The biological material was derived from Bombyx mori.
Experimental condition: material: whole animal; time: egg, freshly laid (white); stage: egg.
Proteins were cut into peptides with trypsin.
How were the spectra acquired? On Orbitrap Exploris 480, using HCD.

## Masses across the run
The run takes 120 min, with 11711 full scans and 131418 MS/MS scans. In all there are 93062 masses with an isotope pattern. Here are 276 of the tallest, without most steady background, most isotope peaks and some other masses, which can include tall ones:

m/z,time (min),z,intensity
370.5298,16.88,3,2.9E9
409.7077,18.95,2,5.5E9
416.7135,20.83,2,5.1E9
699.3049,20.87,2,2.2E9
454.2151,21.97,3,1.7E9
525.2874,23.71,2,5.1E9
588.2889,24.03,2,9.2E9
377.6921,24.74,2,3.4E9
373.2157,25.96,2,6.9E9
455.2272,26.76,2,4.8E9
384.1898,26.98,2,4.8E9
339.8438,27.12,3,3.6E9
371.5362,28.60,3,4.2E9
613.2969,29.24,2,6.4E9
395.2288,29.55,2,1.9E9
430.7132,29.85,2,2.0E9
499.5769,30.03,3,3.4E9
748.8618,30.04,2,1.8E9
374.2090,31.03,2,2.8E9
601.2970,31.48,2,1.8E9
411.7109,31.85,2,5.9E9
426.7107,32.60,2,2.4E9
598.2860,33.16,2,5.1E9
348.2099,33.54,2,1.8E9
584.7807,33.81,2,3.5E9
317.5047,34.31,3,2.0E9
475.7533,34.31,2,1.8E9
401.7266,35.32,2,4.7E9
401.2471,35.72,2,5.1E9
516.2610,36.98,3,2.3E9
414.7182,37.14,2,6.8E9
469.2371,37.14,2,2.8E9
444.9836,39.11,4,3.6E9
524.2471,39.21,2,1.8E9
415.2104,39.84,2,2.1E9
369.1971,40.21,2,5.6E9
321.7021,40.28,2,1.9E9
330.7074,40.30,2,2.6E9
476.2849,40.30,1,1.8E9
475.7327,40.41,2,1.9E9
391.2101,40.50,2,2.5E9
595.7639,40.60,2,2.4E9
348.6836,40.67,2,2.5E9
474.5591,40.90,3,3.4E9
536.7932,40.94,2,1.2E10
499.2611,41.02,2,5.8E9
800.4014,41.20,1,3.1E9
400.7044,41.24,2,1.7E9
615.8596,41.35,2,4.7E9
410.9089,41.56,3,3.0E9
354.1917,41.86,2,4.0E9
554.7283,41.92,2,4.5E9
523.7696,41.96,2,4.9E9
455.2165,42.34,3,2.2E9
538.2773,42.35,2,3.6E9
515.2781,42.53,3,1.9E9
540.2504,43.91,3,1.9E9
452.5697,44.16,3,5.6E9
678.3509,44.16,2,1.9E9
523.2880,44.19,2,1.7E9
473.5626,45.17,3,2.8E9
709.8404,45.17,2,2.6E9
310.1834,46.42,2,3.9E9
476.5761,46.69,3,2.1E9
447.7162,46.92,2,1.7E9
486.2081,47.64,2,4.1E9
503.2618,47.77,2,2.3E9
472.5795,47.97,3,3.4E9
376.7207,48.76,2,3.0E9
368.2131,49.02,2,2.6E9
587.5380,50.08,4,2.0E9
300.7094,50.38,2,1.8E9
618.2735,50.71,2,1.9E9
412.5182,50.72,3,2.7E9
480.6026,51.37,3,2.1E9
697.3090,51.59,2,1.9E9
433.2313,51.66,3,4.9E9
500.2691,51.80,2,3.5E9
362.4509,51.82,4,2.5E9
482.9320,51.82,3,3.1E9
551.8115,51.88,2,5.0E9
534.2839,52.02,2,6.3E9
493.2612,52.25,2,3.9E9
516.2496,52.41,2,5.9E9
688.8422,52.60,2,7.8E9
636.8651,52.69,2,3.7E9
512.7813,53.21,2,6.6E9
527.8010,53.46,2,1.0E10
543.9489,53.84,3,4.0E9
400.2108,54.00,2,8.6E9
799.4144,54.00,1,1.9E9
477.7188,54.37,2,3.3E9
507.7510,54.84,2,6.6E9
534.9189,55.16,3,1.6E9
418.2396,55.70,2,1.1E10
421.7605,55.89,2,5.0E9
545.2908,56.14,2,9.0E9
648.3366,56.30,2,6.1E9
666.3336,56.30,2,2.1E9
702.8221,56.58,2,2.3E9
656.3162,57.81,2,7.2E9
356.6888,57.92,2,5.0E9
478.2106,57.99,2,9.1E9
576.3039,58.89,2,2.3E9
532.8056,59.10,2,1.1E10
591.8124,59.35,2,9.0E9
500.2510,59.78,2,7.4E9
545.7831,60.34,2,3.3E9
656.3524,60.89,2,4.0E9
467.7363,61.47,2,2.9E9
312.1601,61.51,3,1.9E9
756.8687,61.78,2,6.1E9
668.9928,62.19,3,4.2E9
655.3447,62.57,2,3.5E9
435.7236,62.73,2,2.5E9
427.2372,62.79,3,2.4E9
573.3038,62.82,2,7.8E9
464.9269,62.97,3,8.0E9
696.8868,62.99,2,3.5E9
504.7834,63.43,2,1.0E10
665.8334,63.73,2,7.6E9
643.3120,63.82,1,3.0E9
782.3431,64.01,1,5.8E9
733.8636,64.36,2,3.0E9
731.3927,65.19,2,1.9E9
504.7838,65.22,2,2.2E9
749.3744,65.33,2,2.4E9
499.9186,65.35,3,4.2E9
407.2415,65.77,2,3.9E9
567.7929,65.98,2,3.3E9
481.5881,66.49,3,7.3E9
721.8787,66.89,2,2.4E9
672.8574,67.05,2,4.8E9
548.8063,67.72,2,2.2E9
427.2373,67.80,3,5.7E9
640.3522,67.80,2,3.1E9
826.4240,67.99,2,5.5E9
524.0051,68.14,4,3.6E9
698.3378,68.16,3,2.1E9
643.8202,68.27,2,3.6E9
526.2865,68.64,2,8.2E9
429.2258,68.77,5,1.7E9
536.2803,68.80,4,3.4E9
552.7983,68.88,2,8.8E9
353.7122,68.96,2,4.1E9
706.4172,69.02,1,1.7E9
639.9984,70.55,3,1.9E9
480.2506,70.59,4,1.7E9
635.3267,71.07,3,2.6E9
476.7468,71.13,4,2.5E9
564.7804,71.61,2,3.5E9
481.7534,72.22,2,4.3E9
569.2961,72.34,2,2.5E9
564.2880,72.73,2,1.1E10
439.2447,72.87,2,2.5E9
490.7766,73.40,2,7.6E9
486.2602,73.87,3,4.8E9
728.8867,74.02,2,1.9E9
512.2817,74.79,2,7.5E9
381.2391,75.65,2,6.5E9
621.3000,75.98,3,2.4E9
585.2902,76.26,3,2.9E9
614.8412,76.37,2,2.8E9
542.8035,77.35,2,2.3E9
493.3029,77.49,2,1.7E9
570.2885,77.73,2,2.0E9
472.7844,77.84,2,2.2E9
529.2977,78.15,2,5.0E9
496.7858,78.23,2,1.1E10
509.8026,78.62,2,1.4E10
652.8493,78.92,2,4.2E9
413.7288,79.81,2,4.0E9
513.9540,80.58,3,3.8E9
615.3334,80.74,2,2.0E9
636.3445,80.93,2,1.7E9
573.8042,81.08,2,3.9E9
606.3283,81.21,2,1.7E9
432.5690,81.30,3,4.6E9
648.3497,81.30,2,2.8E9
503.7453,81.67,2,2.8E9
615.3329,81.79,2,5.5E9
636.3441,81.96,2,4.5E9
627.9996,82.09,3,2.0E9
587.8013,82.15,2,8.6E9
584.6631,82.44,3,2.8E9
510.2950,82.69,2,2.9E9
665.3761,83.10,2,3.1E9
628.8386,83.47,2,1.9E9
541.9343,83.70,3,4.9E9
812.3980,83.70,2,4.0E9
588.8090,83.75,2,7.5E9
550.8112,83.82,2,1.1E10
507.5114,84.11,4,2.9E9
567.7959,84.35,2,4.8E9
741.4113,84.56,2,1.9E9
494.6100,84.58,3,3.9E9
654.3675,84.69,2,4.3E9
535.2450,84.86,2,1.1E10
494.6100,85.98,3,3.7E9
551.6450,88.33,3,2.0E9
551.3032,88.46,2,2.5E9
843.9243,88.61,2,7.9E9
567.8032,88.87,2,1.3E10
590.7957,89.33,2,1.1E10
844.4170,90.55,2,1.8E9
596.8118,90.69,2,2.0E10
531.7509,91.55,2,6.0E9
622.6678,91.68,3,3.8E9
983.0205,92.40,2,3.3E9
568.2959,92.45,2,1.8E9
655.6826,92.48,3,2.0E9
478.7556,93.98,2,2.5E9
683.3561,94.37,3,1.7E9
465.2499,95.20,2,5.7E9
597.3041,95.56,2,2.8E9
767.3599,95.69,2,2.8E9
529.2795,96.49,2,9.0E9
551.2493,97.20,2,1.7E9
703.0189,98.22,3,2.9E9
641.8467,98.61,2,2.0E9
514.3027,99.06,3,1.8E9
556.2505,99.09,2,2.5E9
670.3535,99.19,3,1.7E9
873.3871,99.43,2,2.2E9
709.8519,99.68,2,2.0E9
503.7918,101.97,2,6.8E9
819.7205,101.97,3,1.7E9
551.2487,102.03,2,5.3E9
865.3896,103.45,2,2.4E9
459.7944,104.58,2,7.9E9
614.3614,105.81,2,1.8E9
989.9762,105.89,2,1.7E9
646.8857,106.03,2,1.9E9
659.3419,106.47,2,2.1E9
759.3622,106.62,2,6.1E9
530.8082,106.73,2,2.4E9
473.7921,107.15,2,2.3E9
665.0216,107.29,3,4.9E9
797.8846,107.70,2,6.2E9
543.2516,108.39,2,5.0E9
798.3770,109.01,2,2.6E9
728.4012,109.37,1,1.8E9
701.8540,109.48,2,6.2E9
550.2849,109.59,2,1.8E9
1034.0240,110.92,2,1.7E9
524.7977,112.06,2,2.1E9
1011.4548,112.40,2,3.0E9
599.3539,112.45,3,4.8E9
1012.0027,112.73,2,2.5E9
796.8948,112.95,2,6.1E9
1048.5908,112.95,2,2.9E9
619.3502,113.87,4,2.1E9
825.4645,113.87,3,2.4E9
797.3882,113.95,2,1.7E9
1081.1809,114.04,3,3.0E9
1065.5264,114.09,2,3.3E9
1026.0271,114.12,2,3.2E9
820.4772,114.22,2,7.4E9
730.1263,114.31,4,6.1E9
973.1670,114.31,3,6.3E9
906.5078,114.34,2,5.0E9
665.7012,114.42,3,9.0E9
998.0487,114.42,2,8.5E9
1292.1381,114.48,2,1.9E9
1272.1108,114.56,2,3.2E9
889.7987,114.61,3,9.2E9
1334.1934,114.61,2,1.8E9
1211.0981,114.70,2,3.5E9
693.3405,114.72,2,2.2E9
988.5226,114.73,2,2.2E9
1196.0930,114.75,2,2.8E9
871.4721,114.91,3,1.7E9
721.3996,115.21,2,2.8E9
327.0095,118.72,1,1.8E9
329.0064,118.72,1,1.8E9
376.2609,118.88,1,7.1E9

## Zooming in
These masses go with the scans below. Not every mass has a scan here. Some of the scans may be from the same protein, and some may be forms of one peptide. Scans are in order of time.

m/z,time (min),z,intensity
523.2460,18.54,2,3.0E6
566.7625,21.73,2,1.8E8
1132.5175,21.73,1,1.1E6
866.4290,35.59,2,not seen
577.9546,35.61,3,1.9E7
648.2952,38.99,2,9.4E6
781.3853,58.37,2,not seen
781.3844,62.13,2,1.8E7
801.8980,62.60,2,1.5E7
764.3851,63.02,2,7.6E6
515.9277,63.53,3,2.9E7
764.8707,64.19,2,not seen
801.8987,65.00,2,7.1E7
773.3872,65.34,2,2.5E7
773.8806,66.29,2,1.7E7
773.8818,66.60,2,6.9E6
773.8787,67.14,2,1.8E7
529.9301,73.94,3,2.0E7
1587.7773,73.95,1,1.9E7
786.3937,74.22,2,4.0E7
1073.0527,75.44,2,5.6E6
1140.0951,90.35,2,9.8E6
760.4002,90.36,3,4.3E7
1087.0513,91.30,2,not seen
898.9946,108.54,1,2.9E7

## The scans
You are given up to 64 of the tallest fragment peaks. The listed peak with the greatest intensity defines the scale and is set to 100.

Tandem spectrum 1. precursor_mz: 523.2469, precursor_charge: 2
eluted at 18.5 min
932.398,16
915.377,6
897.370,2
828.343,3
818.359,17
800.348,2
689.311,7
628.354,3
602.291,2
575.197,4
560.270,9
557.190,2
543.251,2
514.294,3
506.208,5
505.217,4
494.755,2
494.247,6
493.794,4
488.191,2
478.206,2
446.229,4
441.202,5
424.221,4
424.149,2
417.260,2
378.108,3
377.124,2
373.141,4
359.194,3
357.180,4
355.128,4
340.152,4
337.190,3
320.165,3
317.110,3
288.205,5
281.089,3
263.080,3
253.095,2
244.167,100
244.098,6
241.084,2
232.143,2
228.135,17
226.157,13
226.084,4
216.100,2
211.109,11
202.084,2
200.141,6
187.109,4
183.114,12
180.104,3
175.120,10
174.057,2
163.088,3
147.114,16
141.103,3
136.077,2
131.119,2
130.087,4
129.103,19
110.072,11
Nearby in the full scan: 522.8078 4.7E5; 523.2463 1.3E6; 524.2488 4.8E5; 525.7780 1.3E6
Peaks accounted for:
* 147.114 = y1
* 244.167 = y2
* 359.194 = y3
* 446.229 = y4
* 560.270 = y5
* 689.311 = y6
* 818.359 = y7
* 932.398 = y8
* 228.135 = b2
* 357.180 = b3
* 129.103 = y1-H2O
* 130.087 = y1-NH3
* 226.157 = y2-H2O
* 543.251 = y5-NH3
* 800.348 = y7-H2O
* 915.377 = y8-NH3
* 211.109 = b2-NH3
* 340.152 = b3-NH3
* 200.141 = a2
* 202.084 = internal NS
* 317.110 = internal NSD
Assignment: LNEENSDPK
Match probability: 99%

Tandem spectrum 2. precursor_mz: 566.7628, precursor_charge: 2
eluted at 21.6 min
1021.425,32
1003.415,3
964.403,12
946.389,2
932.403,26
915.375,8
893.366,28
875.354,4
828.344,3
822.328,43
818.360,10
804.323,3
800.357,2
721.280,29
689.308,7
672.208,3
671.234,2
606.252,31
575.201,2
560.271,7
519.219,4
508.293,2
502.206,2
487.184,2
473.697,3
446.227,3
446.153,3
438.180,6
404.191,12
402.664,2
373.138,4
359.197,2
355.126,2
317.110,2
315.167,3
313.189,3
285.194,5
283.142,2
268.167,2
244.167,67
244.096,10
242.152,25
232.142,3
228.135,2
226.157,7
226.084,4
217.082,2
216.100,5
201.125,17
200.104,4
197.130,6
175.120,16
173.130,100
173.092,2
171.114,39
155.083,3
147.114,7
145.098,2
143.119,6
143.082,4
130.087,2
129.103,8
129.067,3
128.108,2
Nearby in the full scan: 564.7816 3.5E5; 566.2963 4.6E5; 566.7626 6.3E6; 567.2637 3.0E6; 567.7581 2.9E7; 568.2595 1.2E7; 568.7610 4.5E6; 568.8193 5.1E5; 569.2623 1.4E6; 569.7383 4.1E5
Against scan 1, this peptide measures about 87.03 Da heavier. The peaks in common include that scan's y1, y2, y3, y4, y5, y6, y7 and y8. Shifted by that mass: scan 1's b2 to 315.167 (b3 here).
Peaks accounted for:
* 147.114 = y1
* 244.167 = y2
* 359.197 = y3
* 446.227 = y4
* 560.271 = y5
* 689.308 = y6
* 818.360 = y7
* 932.403 = y8
* 201.125 = b2
* 315.167 = b3
* 129.103 = y1-H2O
* 130.087 = y1-NH3
* 226.157 = y2-H2O
* 915.375 = y8-NH3
* 173.130 = a2
* 317.110 = internal NSD
* 355.126 = internal NEE-H2O
* 373.138 = internal NEE
* 446.153 = internal ENSD
* 487.184 = internal NEEN
Assignment: SLNEENSDPK
Match probability: 99%

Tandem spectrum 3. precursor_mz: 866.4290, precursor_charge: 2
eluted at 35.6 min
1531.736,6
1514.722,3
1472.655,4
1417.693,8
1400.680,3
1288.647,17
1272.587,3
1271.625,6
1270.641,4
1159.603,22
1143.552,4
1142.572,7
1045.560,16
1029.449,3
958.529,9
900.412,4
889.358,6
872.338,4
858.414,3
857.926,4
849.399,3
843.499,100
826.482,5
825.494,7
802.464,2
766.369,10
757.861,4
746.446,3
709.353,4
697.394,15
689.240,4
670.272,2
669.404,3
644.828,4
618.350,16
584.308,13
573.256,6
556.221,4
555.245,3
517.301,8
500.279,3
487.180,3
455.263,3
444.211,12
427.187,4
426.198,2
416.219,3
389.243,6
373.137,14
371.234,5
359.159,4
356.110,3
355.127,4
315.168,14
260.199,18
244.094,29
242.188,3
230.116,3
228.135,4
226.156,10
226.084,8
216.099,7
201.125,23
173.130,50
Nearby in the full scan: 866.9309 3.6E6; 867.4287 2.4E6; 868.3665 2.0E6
Compared with scan 2, this peptide measures about 599.33 Da heavier. Shared peaks include that scan's b2 and b3. Shifted by that mass: scan 2's y1 to 746.446 (y6 here), y2 to 843.499 (y7 here), y3 to 958.529 (y8 here), y4 to 1045.560 (y9 here), y5 to 1159.603 (y10 here).
Peaks accounted for:
* 260.199 = y2
* 389.243 = y3
* 517.301 = y4
* 618.350 = y5
* 746.446 = y6
* 843.499 = y7
* 958.529 = y8
* 1045.560 = y9
* 1159.603 = y10
* 1288.647 = y11
* 644.828 = y11²⁺
* 1417.693 = y12
* 709.353 = y12²⁺
* 1531.736 = y13
* 766.369 = y13²⁺
* 201.125 = b2
* 315.168 = b3
* 444.211 = b4
* 573.256 = b5
* 889.358 = b8
* 1472.655 = b13
* 242.188 = y2-H2O
* 371.234 = y3-H2O
* 500.279 = y4-NH3
* 825.494 = y7-H2O
* 1142.572 = y10-NH3
* 1270.641 = y11-H2O
* 1271.625 = y11-NH3
* 757.861 = y13-NH3²⁺
* 426.198 = b4-H2O
* 427.187 = b4-NH3
* 555.245 = b5-H2O
* 670.272 = b6-NH3
* 872.338 = b8-NH3
* 173.130 = a2
* 416.219 = a4
* 216.099 = internal NE-CO
* 226.084 = internal NE-H2O
* 226.156 = internal PK
* 228.135 = internal LN
* 230.116 = internal TQ
* 244.094 = internal NE
* 355.127 = internal NEE-H2O
* 359.159 = internal TQE
* 373.137 = internal NEE
* 455.263 = internal PKTQ
* 487.180 = internal NEEN
* 584.308 = internal PKTQE
* 697.394 = internal PKTQEL
Assignment: SLNEENSDPKTQELK
Match probability: 99%

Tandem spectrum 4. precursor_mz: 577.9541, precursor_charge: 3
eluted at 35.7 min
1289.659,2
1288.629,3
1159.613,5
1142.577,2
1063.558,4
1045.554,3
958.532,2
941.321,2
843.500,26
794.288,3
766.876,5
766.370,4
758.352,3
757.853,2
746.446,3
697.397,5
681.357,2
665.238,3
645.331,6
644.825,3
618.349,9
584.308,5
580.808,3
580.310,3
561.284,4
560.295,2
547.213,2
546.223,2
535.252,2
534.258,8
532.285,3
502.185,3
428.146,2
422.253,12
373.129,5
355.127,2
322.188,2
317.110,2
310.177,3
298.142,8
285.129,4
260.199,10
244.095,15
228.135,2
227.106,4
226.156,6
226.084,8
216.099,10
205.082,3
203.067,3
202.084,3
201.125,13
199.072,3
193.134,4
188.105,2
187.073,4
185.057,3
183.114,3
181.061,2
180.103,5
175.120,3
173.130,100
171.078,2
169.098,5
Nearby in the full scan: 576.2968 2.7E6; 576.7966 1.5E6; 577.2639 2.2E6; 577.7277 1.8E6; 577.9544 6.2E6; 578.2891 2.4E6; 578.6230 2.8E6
Same neutral mass as scan 3, at another charge and at about the same time. The peaks in common include scan 3's y5, y6, y7, y8, y9, y10, y11²⁺ and y13²⁺.
Peaks accounted for:
* 260.199 = y2
* 618.349 = y5
* 746.446 = y6
* 843.500 = y7
* 422.253 = y7²⁺
* 958.532 = y8
* 1045.554 = y9
* 1159.613 = y10
* 580.310 = y10²⁺
* 644.825 = y11²⁺
* 766.370 = y13²⁺
* 201.125 = b2
* 1142.577 = y10-NH3
* 757.853 = y13-NH3²⁺
* 183.114 = b2-H2O
* 298.142 = b3-NH3
* 173.130 = a2
* 185.057 = internal SD-H2O
* 202.084 = internal NS
* 203.067 = internal SD
* 216.099 = internal NE-CO
* 226.084 = internal NE-H2O
* 226.156 = internal PK
* 228.135 = internal LN
* 244.095 = internal NE
* 317.110 = internal NSD
* 584.308 = internal PKTQE
* 697.397 = internal PKTQEL
* 580.808 = y10²⁺ isotope
* 758.352 = y13-NH3²⁺ isotope
* 766.876 = y13²⁺ isotope
Assignment: SLNEENSDPKTQELK
Match probability: 99%

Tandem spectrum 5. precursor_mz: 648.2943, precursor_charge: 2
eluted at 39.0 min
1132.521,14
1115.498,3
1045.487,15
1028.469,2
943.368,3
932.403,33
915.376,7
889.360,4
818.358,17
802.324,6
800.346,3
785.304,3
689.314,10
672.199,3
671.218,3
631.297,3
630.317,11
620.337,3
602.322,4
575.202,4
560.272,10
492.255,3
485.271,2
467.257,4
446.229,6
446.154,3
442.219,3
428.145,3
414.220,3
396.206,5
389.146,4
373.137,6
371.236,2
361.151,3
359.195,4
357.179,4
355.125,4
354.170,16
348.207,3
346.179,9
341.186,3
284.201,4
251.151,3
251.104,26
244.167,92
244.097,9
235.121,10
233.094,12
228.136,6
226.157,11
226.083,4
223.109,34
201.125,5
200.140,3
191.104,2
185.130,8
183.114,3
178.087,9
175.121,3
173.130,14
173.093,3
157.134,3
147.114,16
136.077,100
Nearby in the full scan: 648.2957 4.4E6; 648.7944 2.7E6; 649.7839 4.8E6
Compared with scan 2, this peptide measures about 163.06 Da heavier. The peaks in common include scan 2's y1, y2, y3, y4, y5, y6, y7 and y8.
Peaks accounted for:
* 147.114 = y1
* 244.167 = y2
* 359.195 = y3
* 446.229 = y4
* 560.272 = y5
* 689.314 = y6
* 818.358 = y7
* 932.403 = y8
* 1045.487 = y9
* 1132.521 = y10
* 251.104 = b2
* 226.157 = y2-H2O
* 341.186 = y3-H2O
* 800.346 = y7-H2O
* 915.376 = y8-NH3
* 1028.469 = y9-NH3
* 1115.498 = y10-NH3
* 233.094 = b2-H2O
* 346.179 = b3-H2O
* 223.109 = a2
* 173.130 = internal SL-CO
* 183.114 = internal SL-H2O
* 200.140 = internal LN-CO
* 201.125 = internal SL
* 228.136 = internal LN
* 355.125 = internal NEE-H2O
* 357.179 = internal LNE
* 373.137 = internal NEE
* 446.154 = internal ENSD
* 136.077 = Y immonium
Assignment: YSLNEENSDPK
Match probability: 99%

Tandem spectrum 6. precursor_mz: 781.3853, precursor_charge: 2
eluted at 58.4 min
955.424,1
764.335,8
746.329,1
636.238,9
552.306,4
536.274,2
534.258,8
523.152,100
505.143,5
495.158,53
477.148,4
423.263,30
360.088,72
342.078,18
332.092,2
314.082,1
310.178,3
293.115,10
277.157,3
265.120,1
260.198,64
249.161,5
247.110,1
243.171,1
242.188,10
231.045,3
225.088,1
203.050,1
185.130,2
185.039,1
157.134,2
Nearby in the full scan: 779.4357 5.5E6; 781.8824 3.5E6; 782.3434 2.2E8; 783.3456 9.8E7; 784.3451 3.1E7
Peaks accounted for: nothing assigned
Assignment: unknown

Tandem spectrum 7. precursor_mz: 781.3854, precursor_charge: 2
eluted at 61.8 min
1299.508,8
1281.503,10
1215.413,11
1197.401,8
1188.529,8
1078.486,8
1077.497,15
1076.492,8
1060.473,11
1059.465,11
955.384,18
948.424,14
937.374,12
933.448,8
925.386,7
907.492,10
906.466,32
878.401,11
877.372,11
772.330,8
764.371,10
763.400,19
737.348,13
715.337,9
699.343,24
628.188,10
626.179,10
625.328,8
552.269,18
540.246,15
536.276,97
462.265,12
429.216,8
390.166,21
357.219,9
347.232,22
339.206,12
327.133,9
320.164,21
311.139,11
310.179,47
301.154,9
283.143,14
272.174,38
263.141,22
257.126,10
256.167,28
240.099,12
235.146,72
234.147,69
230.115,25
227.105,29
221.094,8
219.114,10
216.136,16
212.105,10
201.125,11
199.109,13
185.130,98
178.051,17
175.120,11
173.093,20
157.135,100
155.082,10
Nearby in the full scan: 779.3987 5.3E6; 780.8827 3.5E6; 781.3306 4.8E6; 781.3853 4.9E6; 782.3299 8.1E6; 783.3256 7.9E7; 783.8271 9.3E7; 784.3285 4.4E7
Peaks accounted for:
* 310.179 = y2
* 552.269 = y4
* 715.337 = y5
* 878.401 = y6
* 1077.497 = y8
* 185.130 = b2
* 256.167 = b3
* 357.219 = b4
* 1060.473 = y8-NH3
* 1188.529 = y9-NH3
* 737.348 = y12-NH3²⁺
* 339.206 = b4-H2O
* 157.135 = a2
* 283.143 = internal ATQ-H2O
* 301.154 = internal ATQ
* 429.216 = internal ATQQ
Assignment: ALATQQAYYP[+15.9949]EYK
Match probability: 45%

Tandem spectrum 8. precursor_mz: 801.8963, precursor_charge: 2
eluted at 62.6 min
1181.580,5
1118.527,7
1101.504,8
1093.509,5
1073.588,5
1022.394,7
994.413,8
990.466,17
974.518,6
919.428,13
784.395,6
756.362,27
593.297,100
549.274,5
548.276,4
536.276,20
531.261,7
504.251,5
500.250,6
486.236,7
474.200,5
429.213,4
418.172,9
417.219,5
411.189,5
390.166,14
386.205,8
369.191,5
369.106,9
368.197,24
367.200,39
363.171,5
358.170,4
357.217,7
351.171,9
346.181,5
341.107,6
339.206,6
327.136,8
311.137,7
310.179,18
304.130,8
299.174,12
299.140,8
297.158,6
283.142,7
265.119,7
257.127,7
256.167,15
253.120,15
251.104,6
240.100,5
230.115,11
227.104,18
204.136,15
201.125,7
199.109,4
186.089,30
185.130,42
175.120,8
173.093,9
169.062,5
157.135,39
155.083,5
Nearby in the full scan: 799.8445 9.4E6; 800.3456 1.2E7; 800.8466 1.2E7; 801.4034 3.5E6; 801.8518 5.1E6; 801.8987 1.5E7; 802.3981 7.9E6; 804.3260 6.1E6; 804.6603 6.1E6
Peaks accounted for:
* 204.136 = y1
* 367.200 = y2
* 593.297 = y4
* 756.362 = y5
* 919.428 = y6
* 990.466 = y7
* 1118.527 = y8
* 185.130 = b2
* 256.167 = b3
* 357.217 = b4
* 1101.504 = y8-NH3
* 339.206 = b4-H2O
* 157.135 = a2
* 155.083 = internal AT-H2O
* 173.093 = internal AT
* 199.109 = internal PE-CO
* 227.104 = internal PE
* 230.115 = internal TQ
* 257.127 = internal QQ
* 299.140 = internal YY-CO
* 327.136 = internal YY
* 363.171 = internal QAY
* 390.166 = internal YPE
* 429.213 = internal ATQQ
Assignment: ALATQQAYYPEYK[+57.0215]
Match probability: 75%

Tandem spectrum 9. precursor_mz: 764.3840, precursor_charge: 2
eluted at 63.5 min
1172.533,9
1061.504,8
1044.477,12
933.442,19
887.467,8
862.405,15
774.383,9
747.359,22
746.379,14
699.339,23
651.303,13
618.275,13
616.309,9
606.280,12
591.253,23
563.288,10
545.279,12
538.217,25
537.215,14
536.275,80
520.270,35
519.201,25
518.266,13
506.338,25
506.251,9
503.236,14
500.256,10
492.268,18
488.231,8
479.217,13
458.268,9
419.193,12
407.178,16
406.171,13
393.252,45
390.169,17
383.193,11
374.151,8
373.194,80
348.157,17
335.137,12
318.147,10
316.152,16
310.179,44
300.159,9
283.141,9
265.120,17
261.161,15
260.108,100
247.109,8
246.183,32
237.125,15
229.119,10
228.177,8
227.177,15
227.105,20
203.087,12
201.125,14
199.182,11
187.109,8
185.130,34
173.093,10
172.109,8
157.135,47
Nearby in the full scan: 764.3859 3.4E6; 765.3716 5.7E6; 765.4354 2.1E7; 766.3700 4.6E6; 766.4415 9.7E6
Peaks accounted for:
* 310.179 = y2
* 536.275 = y4
* 699.339 = y5
* 862.405 = y6
* 933.442 = y7
* 1061.504 = y8
* 185.130 = b2
* 518.266 = y4-H2O
* 1044.477 = y8-NH3
* 1172.533 = y9-NH3
* 157.135 = a2
* 283.141 = internal AT[-18.0106]Q
* 390.169 = internal YPE
Assignment: ALAT[-18.0106]QQAYYPEYK
Match probability: 90%

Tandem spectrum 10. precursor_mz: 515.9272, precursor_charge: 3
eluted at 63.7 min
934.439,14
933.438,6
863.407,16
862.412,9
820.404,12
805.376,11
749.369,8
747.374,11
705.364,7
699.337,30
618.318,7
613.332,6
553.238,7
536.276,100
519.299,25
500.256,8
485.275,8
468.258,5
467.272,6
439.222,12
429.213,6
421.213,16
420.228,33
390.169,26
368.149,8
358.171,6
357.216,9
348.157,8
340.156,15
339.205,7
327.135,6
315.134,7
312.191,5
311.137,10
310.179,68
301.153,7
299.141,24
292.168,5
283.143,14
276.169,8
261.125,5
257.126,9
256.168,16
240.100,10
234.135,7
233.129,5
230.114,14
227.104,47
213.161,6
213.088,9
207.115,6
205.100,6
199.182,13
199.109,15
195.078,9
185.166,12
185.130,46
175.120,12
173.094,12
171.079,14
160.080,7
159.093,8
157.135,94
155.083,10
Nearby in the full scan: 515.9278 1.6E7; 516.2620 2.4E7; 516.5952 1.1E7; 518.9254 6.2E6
Compared with scan 9, the neutral mass is about 18.01 Da heavier. Shared peaks include that scan's b2, y2, y4, y5, y6 and y7.
Peaks accounted for:
* 310.179 = y2
* 439.222 = y3
* 536.276 = y4
* 699.337 = y5
* 862.412 = y6
* 933.438 = y7
* 185.130 = b2
* 256.168 = b3
* 357.216 = b4
* 485.275 = b5
* 613.332 = b6
* 292.168 = y2-H2O
* 421.213 = y3-H2O
* 339.205 = b4-H2O
* 157.135 = a2
* 155.083 = internal AT-H2O
* 173.094 = internal AT
* 199.109 = internal PE-CO
* 227.104 = internal PE
* 230.114 = internal TQ
* 233.129 = internal YP-CO
* 257.126 = internal QQ
* 261.125 = internal YP
* 283.143 = internal ATQ-H2O
* 299.141 = internal YY-CO
* 301.153 = internal ATQ
* 327.135 = internal YY
* 390.169 = internal YPE
* 429.213 = internal ATQQ
Assignment: ALATQQAYYPEYK
Match probability: 99%

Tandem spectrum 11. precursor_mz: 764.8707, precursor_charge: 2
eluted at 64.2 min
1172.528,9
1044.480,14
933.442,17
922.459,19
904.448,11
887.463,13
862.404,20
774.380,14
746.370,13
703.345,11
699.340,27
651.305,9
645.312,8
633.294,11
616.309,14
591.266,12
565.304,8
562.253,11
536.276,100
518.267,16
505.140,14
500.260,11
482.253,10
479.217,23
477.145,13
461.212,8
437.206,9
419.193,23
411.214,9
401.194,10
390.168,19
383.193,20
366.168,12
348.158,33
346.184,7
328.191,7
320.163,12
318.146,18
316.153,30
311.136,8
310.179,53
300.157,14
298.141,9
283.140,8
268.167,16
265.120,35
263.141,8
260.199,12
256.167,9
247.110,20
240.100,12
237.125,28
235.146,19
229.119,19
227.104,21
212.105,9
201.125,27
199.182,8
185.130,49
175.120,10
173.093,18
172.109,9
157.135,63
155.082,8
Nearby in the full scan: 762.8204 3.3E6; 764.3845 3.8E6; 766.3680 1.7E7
Relative to scan 10, this peptide measures about 17.03 Da lighter. Shared peaks include scan 10's b2, b3, y2, y4, y5, y6 and y7.
Peaks accounted for:
* 310.179 = y2
* 536.276 = y4
* 699.340 = y5
* 862.404 = y6
* 933.442 = y7
* 1044.480 = y8
* 1172.528 = y9
* 185.130 = b2
* 256.167 = b3
* 518.267 = y4-H2O
* 157.135 = a2
* 311.136 = internal QQ[-17.0265]A
* 390.168 = internal YPE
Assignment: ALATQQ[-17.0265]AYYPEYK
Match probability: 55%
Other candidates: ALATQ[-17.0265]QAYYPEYK (prob. 15%)

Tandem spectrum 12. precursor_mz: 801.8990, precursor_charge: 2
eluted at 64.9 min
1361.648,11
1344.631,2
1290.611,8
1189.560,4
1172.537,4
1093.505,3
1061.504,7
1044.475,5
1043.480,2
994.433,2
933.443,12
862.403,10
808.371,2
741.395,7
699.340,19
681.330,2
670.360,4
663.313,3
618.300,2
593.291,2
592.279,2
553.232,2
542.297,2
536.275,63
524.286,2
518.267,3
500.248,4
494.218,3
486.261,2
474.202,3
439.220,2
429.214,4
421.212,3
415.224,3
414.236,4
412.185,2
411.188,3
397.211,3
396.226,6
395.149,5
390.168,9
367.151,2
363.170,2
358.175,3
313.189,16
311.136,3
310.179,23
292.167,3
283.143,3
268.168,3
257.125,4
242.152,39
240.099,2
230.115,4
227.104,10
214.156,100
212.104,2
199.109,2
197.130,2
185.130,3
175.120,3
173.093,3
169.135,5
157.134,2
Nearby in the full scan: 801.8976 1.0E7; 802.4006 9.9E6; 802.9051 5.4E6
Relative to scan 10, the neutral mass is about 57.02 Da heavier. Recurring here: scan 10's y2, y3, y4, y5, y6 and y7. Moved by the same mass: scan 10's b2 to 242.152, b3 to 313.189, b4 to 414.236, b5 to 542.297, b6 to 670.360.
Peaks accounted for:
* 310.179 = y2
* 439.220 = y3
* 536.275 = y4
* 699.340 = y5
* 862.403 = y6
* 933.443 = y7
* 1061.504 = y8
* 1189.560 = y9
* 1290.611 = y10
* 1361.648 = y11
* 681.330 = y11²⁺
* 242.152 = b2
* 313.189 = b3
* 414.236 = b4
* 542.297 = b5
* 670.360 = b6
* 741.395 = b7
* 292.167 = y2-H2O
* 421.212 = y3-H2O
* 518.267 = y4-H2O
* 1044.475 = y8-NH3
* 1172.537 = y9-NH3
* 1344.631 = y11-NH3
* 396.226 = b4-H2O
* 524.286 = b5-H2O
* 214.156 = a2
* 157.134 = internal LA-CO
* 173.093 = internal AT
* 185.130 = internal LA
* 199.109 = internal PE-CO
* 212.104 = internal TQ-H2O
* 227.104 = internal PE
* 230.115 = internal TQ
* 257.125 = internal QQ
* 358.175 = internal TQQ
* 363.170 = internal QAY
* 390.168 = internal YPE
* 429.214 = internal ATQQ
* 553.232 = internal YYPE
Assignment: [+57.0215]-ALATQQAYYPEYK
Match probability: 70%

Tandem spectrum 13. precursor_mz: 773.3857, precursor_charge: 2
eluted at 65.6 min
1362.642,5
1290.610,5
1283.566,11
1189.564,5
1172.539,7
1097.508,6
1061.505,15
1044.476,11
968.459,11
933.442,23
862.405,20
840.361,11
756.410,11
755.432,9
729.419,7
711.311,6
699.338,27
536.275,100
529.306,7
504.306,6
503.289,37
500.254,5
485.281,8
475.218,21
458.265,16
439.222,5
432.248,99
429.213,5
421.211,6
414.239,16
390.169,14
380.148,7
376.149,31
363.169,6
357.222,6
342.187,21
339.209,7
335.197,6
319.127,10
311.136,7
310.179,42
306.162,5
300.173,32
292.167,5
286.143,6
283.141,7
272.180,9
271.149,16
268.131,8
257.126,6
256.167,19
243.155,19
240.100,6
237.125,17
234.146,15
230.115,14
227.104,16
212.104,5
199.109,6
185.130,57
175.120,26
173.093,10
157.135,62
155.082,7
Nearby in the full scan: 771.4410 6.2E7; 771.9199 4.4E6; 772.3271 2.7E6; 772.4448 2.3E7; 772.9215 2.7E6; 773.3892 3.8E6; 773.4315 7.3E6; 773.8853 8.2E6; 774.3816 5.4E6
The same neutral mass as scan 10, in a different charge state, but 2 min later. The peaks in common include scan 10's b2, b3, y2, y3, y4, y5, y6 and y7.
Peaks accounted for:
* 310.179 = y2
* 439.222 = y3
* 536.275 = y4
* 699.338 = y5
* 862.405 = y6
* 933.442 = y7
* 1061.505 = y8
* 1189.564 = y9
* 1290.610 = y10
* 185.130 = b2
* 256.167 = b3
* 292.167 = y2-H2O
* 421.211 = y3-H2O
* 1044.476 = y8-NH3
* 1172.539 = y9-NH3
* 339.209 = b4-H2O
* 157.135 = a2
* 363.169 = internal QAY
* 390.169 = internal YPE
* 414.239 = internal LATQ
* 429.213 = internal ATQQ
Assignment: ALATQQAYYPEYK
Match probability: 99%
Likely also present: TYDAEKEFEEMR (2+), giving y1 175.120, y2 306.162, b3 380.148, y6 840.361, y7 968.459, y8 1097.508, y10 1283.566

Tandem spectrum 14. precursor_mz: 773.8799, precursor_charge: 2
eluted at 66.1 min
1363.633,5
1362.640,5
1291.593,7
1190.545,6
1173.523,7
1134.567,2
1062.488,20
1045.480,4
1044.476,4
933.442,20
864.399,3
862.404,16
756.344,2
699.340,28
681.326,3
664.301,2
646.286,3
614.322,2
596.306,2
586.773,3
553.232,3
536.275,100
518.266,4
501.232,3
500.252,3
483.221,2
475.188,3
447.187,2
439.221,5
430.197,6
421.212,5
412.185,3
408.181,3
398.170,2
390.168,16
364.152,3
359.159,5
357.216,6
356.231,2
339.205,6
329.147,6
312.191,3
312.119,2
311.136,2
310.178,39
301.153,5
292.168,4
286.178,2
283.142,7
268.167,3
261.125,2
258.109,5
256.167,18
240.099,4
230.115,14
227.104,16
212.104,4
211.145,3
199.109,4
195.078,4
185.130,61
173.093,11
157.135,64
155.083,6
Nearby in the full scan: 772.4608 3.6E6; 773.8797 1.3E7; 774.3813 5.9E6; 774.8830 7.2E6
Relative to scan 10, the neutral mass is about 0.99 Da heavier. Shared peaks include scan 10's b3, b4, y2, y3, y4, y5, y6 and y7. Shifted by that mass: that scan's b6 to 614.322.
Peaks accounted for:
* 310.178 = y2
* 439.221 = y3
* 536.275 = y4
* 699.340 = y5
* 862.404 = y6
* 933.442 = y7
* 1062.488 = y8
* 1190.545 = y9
* 1291.593 = y10
* 1362.640 = y11
* 185.130 = b2
* 256.167 = b3
* 357.216 = b4
* 614.322 = b6
* 292.168 = y2-H2O
* 421.212 = y3-H2O
* 518.266 = y4-H2O
* 681.326 = y5-H2O
* 1044.476 = y8-H2O
* 1173.523 = y9-NH3
* 586.773 = y9-H2O²⁺
* 339.205 = b4-H2O
* 596.306 = b6-H2O
* 157.135 = a2
* 155.083 = internal AT-H2O
* 173.093 = internal AT
* 199.109 = internal PE-CO
* 212.104 = internal TQ-H2O
* 227.104 = internal PE
* 230.115 = internal TQ
* 258.109 = internal QQ[+0.9840]
* 261.125 = internal YP
* 268.167 = internal LAT-H2O
* 283.142 = internal ATQ-H2O
* 286.178 = internal LAT
* 301.153 = internal ATQ
* 329.147 = internal QQ[+0.9840]A
* 359.159 = internal TQQ[+0.9840]
* 364.152 = internal Q[+0.9840]AY
* 390.168 = internal YPE
* 430.197 = internal ATQQ[+0.9840]
* 553.232 = internal YYPE
* 1045.480 = y8-H2O isotope
* 1363.633 = y11 isotope
Assignment: ALATQQ[+0.9840]AYYPEYK
Match probability: 99%

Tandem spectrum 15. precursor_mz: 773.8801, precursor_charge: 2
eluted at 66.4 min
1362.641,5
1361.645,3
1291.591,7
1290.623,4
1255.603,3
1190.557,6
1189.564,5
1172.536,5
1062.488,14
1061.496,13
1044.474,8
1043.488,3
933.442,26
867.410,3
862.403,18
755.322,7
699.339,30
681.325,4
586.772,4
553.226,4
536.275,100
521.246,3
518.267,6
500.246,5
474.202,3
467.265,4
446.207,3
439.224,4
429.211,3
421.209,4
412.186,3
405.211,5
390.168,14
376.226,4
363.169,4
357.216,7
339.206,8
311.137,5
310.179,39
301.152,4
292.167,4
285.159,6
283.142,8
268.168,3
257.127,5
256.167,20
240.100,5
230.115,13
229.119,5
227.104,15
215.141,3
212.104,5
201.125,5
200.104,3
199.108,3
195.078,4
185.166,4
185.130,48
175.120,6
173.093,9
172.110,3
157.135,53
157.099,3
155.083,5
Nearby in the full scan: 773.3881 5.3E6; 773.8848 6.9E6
Peaks accounted for:
* 310.179 = y2
* 439.224 = y3
* 536.275 = y4
* 699.339 = y5
* 862.403 = y6
* 933.442 = y7
* 1061.496 = y8
* 1189.564 = y9
* 1361.645 = y11
* 681.325 = y11²⁺
* 185.130 = b2
* 256.167 = b3
* 357.216 = b4
* 292.167 = y2-H2O
* 421.209 = y3-H2O
* 518.267 = y4-H2O
* 1043.488 = y8-H2O
* 1044.474 = y8-NH3
* 1172.536 = y9-NH3
* 586.772 = y9-NH3²⁺
* 339.206 = b4-H2O
* 467.265 = b5-H2O
* 157.135 = a2
* 155.083 = internal AT-H2O
* 172.110 = internal QA-CO
* 173.093 = internal AT
* 199.108 = internal PE-CO
* 200.104 = internal QA
* 212.104 = internal TQ-H2O
* 227.104 = internal PE
* 230.115 = internal TQ
* 257.127 = internal QQ
* 283.142 = internal ATQ-H2O
* 301.152 = internal ATQ
* 363.169 = internal QAY
* 390.168 = internal YPE
* 429.211 = internal ATQQ
* 1190.557 = y9 isotope
* 1362.641 = y11 isotope
Assignment: ALATQQAYYPEYK picked at isotope +1
Match probability: 35%
Other candidates: ALATQQ[+0.9840]AYYPEYK (prob. 25%); ALATQ[+0.9840]QAYYPEYK (prob. 25%)

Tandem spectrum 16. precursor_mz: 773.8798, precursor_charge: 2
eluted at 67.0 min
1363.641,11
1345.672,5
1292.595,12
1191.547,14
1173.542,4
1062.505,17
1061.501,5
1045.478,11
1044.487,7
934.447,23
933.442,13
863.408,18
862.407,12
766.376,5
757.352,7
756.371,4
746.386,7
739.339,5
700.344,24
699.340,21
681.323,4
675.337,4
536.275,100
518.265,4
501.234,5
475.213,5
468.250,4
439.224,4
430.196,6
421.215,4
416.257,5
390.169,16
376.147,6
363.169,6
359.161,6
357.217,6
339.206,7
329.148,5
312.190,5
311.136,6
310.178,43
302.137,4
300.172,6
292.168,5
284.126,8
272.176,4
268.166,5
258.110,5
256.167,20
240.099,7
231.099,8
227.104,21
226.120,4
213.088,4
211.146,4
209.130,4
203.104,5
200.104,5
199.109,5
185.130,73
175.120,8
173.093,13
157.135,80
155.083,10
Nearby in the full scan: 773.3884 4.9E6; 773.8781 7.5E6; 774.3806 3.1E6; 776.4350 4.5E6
Same precursor as scan 14. A modification may sit on another residue here, which would move the fragments between the two sites. Recurring here: that scan's b3, b4, y2, y3, y4, y5, y6 and y7.
Peaks accounted for:
* 310.178 = y2
* 439.224 = y3
* 536.275 = y4
* 699.340 = y5
* 862.407 = y6
* 933.442 = y7
* 1061.501 = y8
* 185.130 = b2
* 256.167 = b3
* 357.217 = b4
* 292.168 = y2-H2O
* 421.215 = y3-H2O
* 518.265 = y4-H2O
* 681.323 = y5-H2O
* 339.206 = b4-H2O
* 468.250 = b5-H2O
* 157.135 = a2
* 155.083 = internal AT-H2O
* 173.093 = internal AT
* 199.109 = internal PE-CO
* 200.104 = internal QA
* 203.104 = internal TQ[+0.9840]-CO
* 213.088 = internal TQ[+0.9840]-H2O
* 227.104 = internal PE
* 231.099 = internal TQ[+0.9840]
* 258.110 = internal Q[+0.9840]Q
* 284.126 = internal ATQ[+0.9840]-H2O
* 302.137 = internal ATQ[+0.9840]
* 329.148 = internal Q[+0.9840]QA
* 359.161 = internal TQ[+0.9840]Q
* 363.169 = internal QAY
* 390.169 = internal YPE
* 430.196 = internal ATQ[+0.9840]Q
Assignment: ALATQ[+0.9840]QAYYPEYK
Match probability: 95%

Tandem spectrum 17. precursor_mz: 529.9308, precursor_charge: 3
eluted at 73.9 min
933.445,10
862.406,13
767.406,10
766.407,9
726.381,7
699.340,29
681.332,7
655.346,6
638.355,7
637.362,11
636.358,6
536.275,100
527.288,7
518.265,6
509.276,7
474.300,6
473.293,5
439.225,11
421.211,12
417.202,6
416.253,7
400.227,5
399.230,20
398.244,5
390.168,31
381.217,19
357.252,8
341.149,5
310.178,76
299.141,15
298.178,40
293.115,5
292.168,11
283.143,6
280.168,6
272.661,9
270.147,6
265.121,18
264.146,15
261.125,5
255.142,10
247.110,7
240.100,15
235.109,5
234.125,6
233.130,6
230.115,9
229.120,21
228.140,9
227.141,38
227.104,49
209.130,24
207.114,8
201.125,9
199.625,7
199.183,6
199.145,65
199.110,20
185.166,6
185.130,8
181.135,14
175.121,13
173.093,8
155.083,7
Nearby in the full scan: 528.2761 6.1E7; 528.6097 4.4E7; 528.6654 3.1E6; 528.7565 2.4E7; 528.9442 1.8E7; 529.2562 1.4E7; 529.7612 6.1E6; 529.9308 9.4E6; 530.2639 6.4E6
Against scan 10, this peptide measures about 42.01 Da heavier. Recurring here: scan 10's y2, y3, y4, y5, y6 and y7. Shifted by that mass: scan 10's b2 to 227.141, b3 to 298.178, b4 to 399.230, b5 to 527.288, b6 to 655.346.
Peaks accounted for:
* 310.178 = y2
* 439.225 = y3
* 536.275 = y4
* 699.340 = y5
* 862.406 = y6
* 933.445 = y7
* 681.332 = y11²⁺
* 227.141 = b2
* 298.178 = b3
* 399.230 = b4
* 527.288 = b5
* 655.346 = b6
* 726.381 = b7
* 292.168 = y2-H2O
* 421.211 = y3-H2O
* 518.265 = y4-H2O
* 209.130 = b2-H2O
* 280.168 = b3-H2O
* 381.217 = b4-H2O
* 509.276 = b5-H2O
* 199.145 = a2
* 155.083 = internal AT-H2O
* 173.093 = internal AT
* 185.130 = internal LA
* 199.110 = internal PE-CO
* 207.114 = internal AY-CO
* 227.104 = internal PE
* 230.115 = internal TQ
* 233.130 = internal YP-CO
* 235.109 = internal AY
* 261.125 = internal YP
* 265.121 = internal EY-CO
* 293.115 = internal EY
* 390.168 = internal YPE
Assignment: [+42.0106]-ALATQQAYYPEYK
Match probability: 85%

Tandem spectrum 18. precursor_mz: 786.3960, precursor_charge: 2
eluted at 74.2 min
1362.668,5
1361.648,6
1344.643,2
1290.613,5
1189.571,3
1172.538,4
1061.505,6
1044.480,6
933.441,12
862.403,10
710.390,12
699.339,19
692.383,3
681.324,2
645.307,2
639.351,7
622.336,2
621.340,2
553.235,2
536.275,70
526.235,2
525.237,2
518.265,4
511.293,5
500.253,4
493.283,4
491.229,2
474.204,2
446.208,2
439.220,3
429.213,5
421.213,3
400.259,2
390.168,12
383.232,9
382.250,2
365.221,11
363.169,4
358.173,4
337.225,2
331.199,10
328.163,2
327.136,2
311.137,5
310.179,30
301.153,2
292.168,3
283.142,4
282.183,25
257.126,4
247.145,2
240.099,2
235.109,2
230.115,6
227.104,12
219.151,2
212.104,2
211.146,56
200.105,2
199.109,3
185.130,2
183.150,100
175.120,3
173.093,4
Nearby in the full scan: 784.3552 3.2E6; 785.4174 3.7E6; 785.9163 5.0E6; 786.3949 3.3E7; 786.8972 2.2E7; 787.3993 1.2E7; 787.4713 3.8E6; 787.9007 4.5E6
Against scan 10, this peptide measures about 26.02 Da heavier. Shared peaks include scan 10's y2, y3, y4, y5, y6 and y7. Shifted by that mass: that scan's b2 to 211.146, b3 to 282.183, b4 to 383.232, b5 to 511.293, b6 to 639.351.
Peaks accounted for:
* 310.179 = y2
* 439.220 = y3
* 536.275 = y4
* 699.339 = y5
* 862.403 = y6
* 933.441 = y7
* 1061.505 = y8
* 1189.571 = y9
* 1290.613 = y10
* 1361.648 = y11
* 681.324 = y11²⁺
* 211.146 = b2
* 282.183 = b3
* 383.232 = b4
* 511.293 = b5
* 639.351 = b6
* 710.390 = b7
* 292.168 = y2-H2O
* 421.213 = y3-H2O
* 518.265 = y4-H2O
* 1044.480 = y8-NH3
* 1172.538 = y9-NH3
* 365.221 = b4-H2O
* 493.283 = b5-H2O
* 621.340 = b6-H2O
* 692.383 = b7-H2O
* 183.150 = a2
* 173.093 = internal AT
* 185.130 = internal LA
* 199.109 = internal PE-CO
* 200.105 = internal QA
* 212.104 = internal TQ-H2O
* 227.104 = internal PE
* 230.115 = internal TQ
* 235.109 = internal AY
* 257.126 = internal QQ
* 283.142 = internal ATQ-H2O
* 301.153 = internal ATQ
* 327.136 = internal YY
* 328.163 = internal QQA
* 358.173 = internal TQQ
* 363.169 = internal QAY
* 390.168 = internal YPE
* 429.213 = internal ATQQ
* 491.229 = internal QQAY
* 526.235 = internal QAYY
* 553.235 = internal YYPE
Assignment: [+26.0157]-ALATQQAYYPEYK
Match probability: 90%

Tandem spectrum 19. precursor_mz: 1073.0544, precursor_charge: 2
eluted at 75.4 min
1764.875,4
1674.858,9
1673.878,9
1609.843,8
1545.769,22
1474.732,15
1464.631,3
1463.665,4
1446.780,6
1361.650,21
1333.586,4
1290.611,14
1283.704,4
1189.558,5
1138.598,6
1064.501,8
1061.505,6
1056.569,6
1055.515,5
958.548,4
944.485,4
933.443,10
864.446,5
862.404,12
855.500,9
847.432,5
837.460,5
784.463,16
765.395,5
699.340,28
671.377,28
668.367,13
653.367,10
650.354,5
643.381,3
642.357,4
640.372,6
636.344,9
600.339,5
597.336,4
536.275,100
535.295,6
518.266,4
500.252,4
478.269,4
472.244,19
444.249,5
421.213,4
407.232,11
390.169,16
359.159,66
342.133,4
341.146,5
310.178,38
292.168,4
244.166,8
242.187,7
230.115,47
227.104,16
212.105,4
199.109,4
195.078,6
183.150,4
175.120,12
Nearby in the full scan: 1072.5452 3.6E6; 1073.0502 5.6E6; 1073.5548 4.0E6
Against scan 10, this peptide measures about 599.33 Da heavier. Shared peaks include that scan's y2, y4, y5, y6 and y7. Moved by the same mass: scan 10's b2 to 784.463 (b7 here), b3 to 855.500 (b8 here).
Peaks accounted for:
* 310.178 = y2
* 536.275 = y4
* 699.340 = y5
* 862.404 = y6
* 933.443 = y7
* 1061.505 = y8
* 1189.558 = y9
* 1290.611 = y10
* 1361.650 = y11
* 1474.732 = y12
* 1545.769 = y13
* 1673.878 = y14
* 230.115 = b2
* 359.159 = b3
* 472.244 = b4
* 600.339 = b5
* 671.377 = b6
* 784.463 = b7
* 855.500 = b8
* 1283.704 = b12
* 642.357 = b12²⁺
* 1446.780 = b13
* 1609.843 = b14
* 292.168 = y2-H2O
* 421.213 = y3-H2O
* 518.266 = y4-H2O
* 212.105 = b2-H2O
* 341.146 = b3-H2O
* 342.133 = b3-NH3
* 653.367 = b6-H2O
* 444.249 = a4
* 643.381 = a6
* 199.109 = internal PE-CO
* 227.104 = internal PE
* 242.187 = internal LK
* 390.169 = internal YPE
Assignment: TQELKALATQQAYYPEYK
Match probability: 99%

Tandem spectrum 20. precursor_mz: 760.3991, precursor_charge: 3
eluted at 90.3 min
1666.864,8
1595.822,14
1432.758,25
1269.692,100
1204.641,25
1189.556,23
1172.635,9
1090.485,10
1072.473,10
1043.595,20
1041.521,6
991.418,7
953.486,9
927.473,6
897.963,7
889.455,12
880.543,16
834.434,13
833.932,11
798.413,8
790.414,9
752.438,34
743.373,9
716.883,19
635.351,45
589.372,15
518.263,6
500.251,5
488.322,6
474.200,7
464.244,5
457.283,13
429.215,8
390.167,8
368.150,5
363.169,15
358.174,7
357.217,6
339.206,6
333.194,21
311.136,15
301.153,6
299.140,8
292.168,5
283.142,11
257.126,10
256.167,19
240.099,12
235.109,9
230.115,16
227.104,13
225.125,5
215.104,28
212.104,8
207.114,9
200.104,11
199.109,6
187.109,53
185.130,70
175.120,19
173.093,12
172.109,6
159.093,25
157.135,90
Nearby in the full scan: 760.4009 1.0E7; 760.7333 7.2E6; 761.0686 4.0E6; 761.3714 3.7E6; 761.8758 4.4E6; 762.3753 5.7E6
Compared with scan 10, the neutral mass is about 733.42 Da heavier. Shared peaks include scan 10's b2, b3 and b4. Moved by the same mass: scan 10's y2 to 1043.595 (y8 here), y3 to 1172.635 (y9 here), y4 to 1269.692 (y10 here), y5 to 1432.758 (y11 here), y6 to 1595.822 (y12 here).
Peaks accounted for:
* 175.120 = y1
* 488.322 = y4
* 589.372 = y5
* 752.438 = y6
* 1043.595 = y8
* 1172.635 = y9
* 1269.692 = y10
* 635.351 = y10²⁺
* 1432.758 = y11
* 716.883 = y11²⁺
* 1595.822 = y12
* 798.413 = y12²⁺
* 1666.864 = y13
* 833.932 = y13²⁺
* 897.963 = y14²⁺
* 185.130 = b2
* 256.167 = b3
* 357.217 = b4
* 889.455 = y14-NH3²⁺
* 953.486 = y15-NH3²⁺
* 339.206 = b4-H2O
* 157.135 = a2
* 172.109 = internal QA-CO
* 173.093 = internal AT
* 199.109 = internal PE-CO
* 200.104 = internal QA
* 207.114 = internal AY-CO
* 212.104 = internal TQ-H2O
* 227.104 = internal PE
* 230.115 = internal TQ
* 235.109 = internal AY
* 257.126 = internal QQ
* 283.142 = internal ATQ-H2O
* 292.168 = internal YK
* 301.153 = internal ATQ
* 358.174 = internal TQQ
* 363.169 = internal QAY
* 390.167 = internal YPE
* 429.215 = internal ATQQ
* 518.263 = internal PEYK
* 834.434 = y13²⁺ isotope
Assignment: ALATQQAYYPEYKYTSILR
Match probability: 99%

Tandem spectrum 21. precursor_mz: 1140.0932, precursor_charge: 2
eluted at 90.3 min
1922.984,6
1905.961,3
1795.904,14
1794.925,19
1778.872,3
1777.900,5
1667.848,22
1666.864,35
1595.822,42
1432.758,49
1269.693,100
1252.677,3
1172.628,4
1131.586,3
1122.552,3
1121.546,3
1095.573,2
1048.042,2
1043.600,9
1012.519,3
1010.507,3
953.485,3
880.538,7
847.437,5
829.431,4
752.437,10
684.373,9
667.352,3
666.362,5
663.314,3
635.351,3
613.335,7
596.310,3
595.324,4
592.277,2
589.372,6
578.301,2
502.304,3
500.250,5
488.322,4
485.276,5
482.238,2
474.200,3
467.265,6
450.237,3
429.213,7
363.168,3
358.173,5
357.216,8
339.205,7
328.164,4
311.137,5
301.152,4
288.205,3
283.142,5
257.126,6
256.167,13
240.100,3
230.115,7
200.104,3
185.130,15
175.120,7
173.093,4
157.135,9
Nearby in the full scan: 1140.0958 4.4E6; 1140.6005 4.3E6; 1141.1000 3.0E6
The same neutral mass as scan 20, at another charge and at about the same time. The peaks in common include that scan's y5, y6, y8, y10, y10²⁺, y11, y12 and y13.
Peaks accounted for:
* 175.120 = y1
* 288.205 = y2
* 488.322 = y4
* 589.372 = y5
* 752.437 = y6
* 880.538 = y7
* 1043.600 = y8
* 1269.693 = y10
* 635.351 = y10²⁺
* 1432.758 = y11
* 1595.822 = y12
* 1666.864 = y13
* 1794.925 = y14
* 1922.984 = y15
* 1012.519 = y16²⁺
* 1048.042 = y17²⁺
* 185.130 = b2
* 256.167 = b3
* 357.216 = b4
* 485.276 = b5
* 613.335 = b6
* 684.373 = b7
* 847.437 = b8
* 1010.507 = b9
* 1252.677 = y10-NH3
* 1777.900 = y14-NH3
* 1905.961 = y15-NH3
* 953.485 = y15-NH3²⁺
* 1095.573 = y18-H2O²⁺
* 339.205 = b4-H2O
* 467.265 = b5-H2O
* 595.324 = b6-H2O
* 596.310 = b6-NH3
* 666.362 = b7-H2O
* 667.352 = b7-NH3
* 829.431 = b8-H2O
* 157.135 = a2
* 1131.586 = p-NH3²⁺
* 173.093 = internal AT
* 200.104 = internal QA
* 230.115 = internal TQ
* 257.126 = internal QQ
* 283.142 = internal ATQ-H2O
* 301.152 = internal ATQ
* 328.164 = internal QQA
* 358.173 = internal TQQ
* 363.168 = internal QAY
* 429.213 = internal ATQQ
Assignment: ALATQQAYYPEYKYTSILR
Match probability: 99%

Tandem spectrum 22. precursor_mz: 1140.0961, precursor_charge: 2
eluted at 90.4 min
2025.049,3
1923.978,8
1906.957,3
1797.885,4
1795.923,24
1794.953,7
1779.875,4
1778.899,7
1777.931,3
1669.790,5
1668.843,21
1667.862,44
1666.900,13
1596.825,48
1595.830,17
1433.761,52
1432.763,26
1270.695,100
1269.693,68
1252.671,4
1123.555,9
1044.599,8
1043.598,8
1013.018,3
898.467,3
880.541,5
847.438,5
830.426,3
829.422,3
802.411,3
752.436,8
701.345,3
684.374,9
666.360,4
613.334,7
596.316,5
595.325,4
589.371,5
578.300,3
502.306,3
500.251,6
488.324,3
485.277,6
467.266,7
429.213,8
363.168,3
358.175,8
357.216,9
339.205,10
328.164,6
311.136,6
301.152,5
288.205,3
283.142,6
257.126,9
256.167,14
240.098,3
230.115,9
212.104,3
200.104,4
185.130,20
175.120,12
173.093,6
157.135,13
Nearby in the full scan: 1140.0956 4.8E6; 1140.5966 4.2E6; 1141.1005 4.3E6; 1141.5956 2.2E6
Same neutral mass as scan 20, at another charge and at about the same time. The peaks in common include scan 20's y1, y4, y5, y6, y8, y10, y11 and y12.
Peaks accounted for:
* 175.120 = y1
* 288.205 = y2
* 488.324 = y4
* 589.371 = y5
* 752.436 = y6
* 880.541 = y7
* 1043.598 = y8
* 1269.693 = y10
* 1432.763 = y11
* 1595.830 = y12
* 185.130 = b2
* 256.167 = b3
* 357.216 = b4
* 485.277 = b5
* 613.334 = b6
* 684.374 = b7
* 847.438 = b8
* 1252.671 = y10-NH3
* 339.205 = b4-H2O
* 467.266 = b5-H2O
* 595.325 = b6-H2O
* 666.360 = b7-H2O
* 829.422 = b8-H2O
* 157.135 = a2
* 283.142 = internal ATQ-H2O
* 301.152 = internal ATQ
* 328.164 = internal QQA
* 358.175 = internal TQQ
* 363.168 = internal QAY
* 429.213 = internal ATQQ
* 1044.599 = y8 isotope
* 1270.695 = y10 isotope
Assignment: ALATQQAYYPEYKYTSILR
Match probability: 99%

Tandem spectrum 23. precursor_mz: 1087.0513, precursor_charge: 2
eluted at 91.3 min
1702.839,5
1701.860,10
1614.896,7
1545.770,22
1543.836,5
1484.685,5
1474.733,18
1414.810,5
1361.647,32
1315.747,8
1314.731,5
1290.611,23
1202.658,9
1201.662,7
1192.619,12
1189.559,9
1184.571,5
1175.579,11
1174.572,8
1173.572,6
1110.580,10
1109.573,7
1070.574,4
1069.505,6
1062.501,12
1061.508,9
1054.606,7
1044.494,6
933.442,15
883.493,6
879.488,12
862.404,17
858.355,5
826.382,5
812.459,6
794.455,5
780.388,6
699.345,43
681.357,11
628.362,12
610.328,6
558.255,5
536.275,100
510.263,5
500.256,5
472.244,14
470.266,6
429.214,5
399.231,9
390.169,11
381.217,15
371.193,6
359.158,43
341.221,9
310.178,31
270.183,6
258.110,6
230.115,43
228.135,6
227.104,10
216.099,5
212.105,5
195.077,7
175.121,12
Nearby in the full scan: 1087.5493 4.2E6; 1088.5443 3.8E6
Relative to scan 19, the neutral mass is about 27.99 Da heavier. Recurring here: scan 19's y6, y7, y8, y9, y10, y11, y12 and y13. Shifted by that mass: scan 19's b7 to 812.459, b8 to 883.493, y14 to 1701.860.
Peaks accounted for:
* 310.178 = y2
* 536.275 = y4
* 699.345 = y5
* 862.404 = y6
* 933.442 = y7
* 1061.508 = y8
* 1189.559 = y9
* 1290.611 = y10
* 1361.647 = y11
* 1474.733 = y12
* 1545.770 = y13
* 1701.860 = y14
* 230.115 = b2
* 359.158 = b3
* 472.244 = b4
* 812.459 = b7
* 883.493 = b8
* 212.105 = b2-H2O
* 610.328 = b5-H2O
* 681.357 = b6-H2O
* 227.104 = internal PE
* 228.135 = internal K[+27.9949]A
* 258.110 = internal QE
* 270.183 = internal LK[+27.9949]
* 341.221 = internal LK[+27.9949]A
* 371.193 = internal QEL
* 390.169 = internal YPE
* 429.214 = internal ATQQ
* 470.266 = internal ELK[+27.9949]A
Assignment: TQELK[+27.9949]ALATQQAYYPEYK
Match probability: 90%

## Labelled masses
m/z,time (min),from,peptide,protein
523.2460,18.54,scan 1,LNEENSDPK,VG
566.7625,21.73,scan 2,SLNEENSDPK,VG
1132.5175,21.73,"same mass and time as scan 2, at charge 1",SLNEENSDPK,VG
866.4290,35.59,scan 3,SLNEENSDPKTQELK,VG
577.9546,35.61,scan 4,SLNEENSDPKTQELK,VG
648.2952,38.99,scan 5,YSLNEENSDPK,VG
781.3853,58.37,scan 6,not assigned,-
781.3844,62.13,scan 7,ALATQQAYYP[+15.9949]EYK (only a guess),"VG, if the peptide is right"
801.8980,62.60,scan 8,ALATQQAYYPEYK[+57.0215] (uncertain),"VG, if the peptide is right"
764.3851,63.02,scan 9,ALAT[-18.0106]QQAYYPEYK,VG
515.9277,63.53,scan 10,ALATQQAYYPEYK,VG
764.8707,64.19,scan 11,ALATQQ[-17.0265]AYYPEYK (uncertain),"VG, if the peptide is right"
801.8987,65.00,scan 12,[+57.0215]-ALATQQAYYPEYK (uncertain),"VG, if the peptide is right"
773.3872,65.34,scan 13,ALATQQAYYPEYK,VG
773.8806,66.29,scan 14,ALATQQ[+0.9840]AYYPEYK,VG
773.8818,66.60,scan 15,ALATQQAYYPEYK picked at isotope +1 (modification uncertain),VG
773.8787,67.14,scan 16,ALATQ[+0.9840]QAYYPEYK,VG
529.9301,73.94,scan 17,[+42.0106]-ALATQQAYYPEYK,VG
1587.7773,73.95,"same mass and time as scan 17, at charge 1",[+42.0106]-ALATQQAYYPEYK,VG
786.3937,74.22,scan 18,[+26.0157]-ALATQQAYYPEYK,VG
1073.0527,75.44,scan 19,TQELKALATQQAYYPEYK,VG
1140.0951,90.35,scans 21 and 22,ALATQQAYYPEYKYTSILR,VG
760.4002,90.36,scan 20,ALATQQAYYPEYKYTSILR,VG
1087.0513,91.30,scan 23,TQELK[+27.9949]ALATQQAYYPEYK,VG
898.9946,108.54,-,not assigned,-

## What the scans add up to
- Scans 1, 2, 3, 4, 5, 9, 10, 13, 14, 15, 16, 17, 18, 19, 20, 21, 22 and 23: 7 peptides of Vitellogenin (VG, Q27309). These scans cover residues 1630-1664 of its 1782 residues. Scans 7, 8, 11 and 12 may belong here too.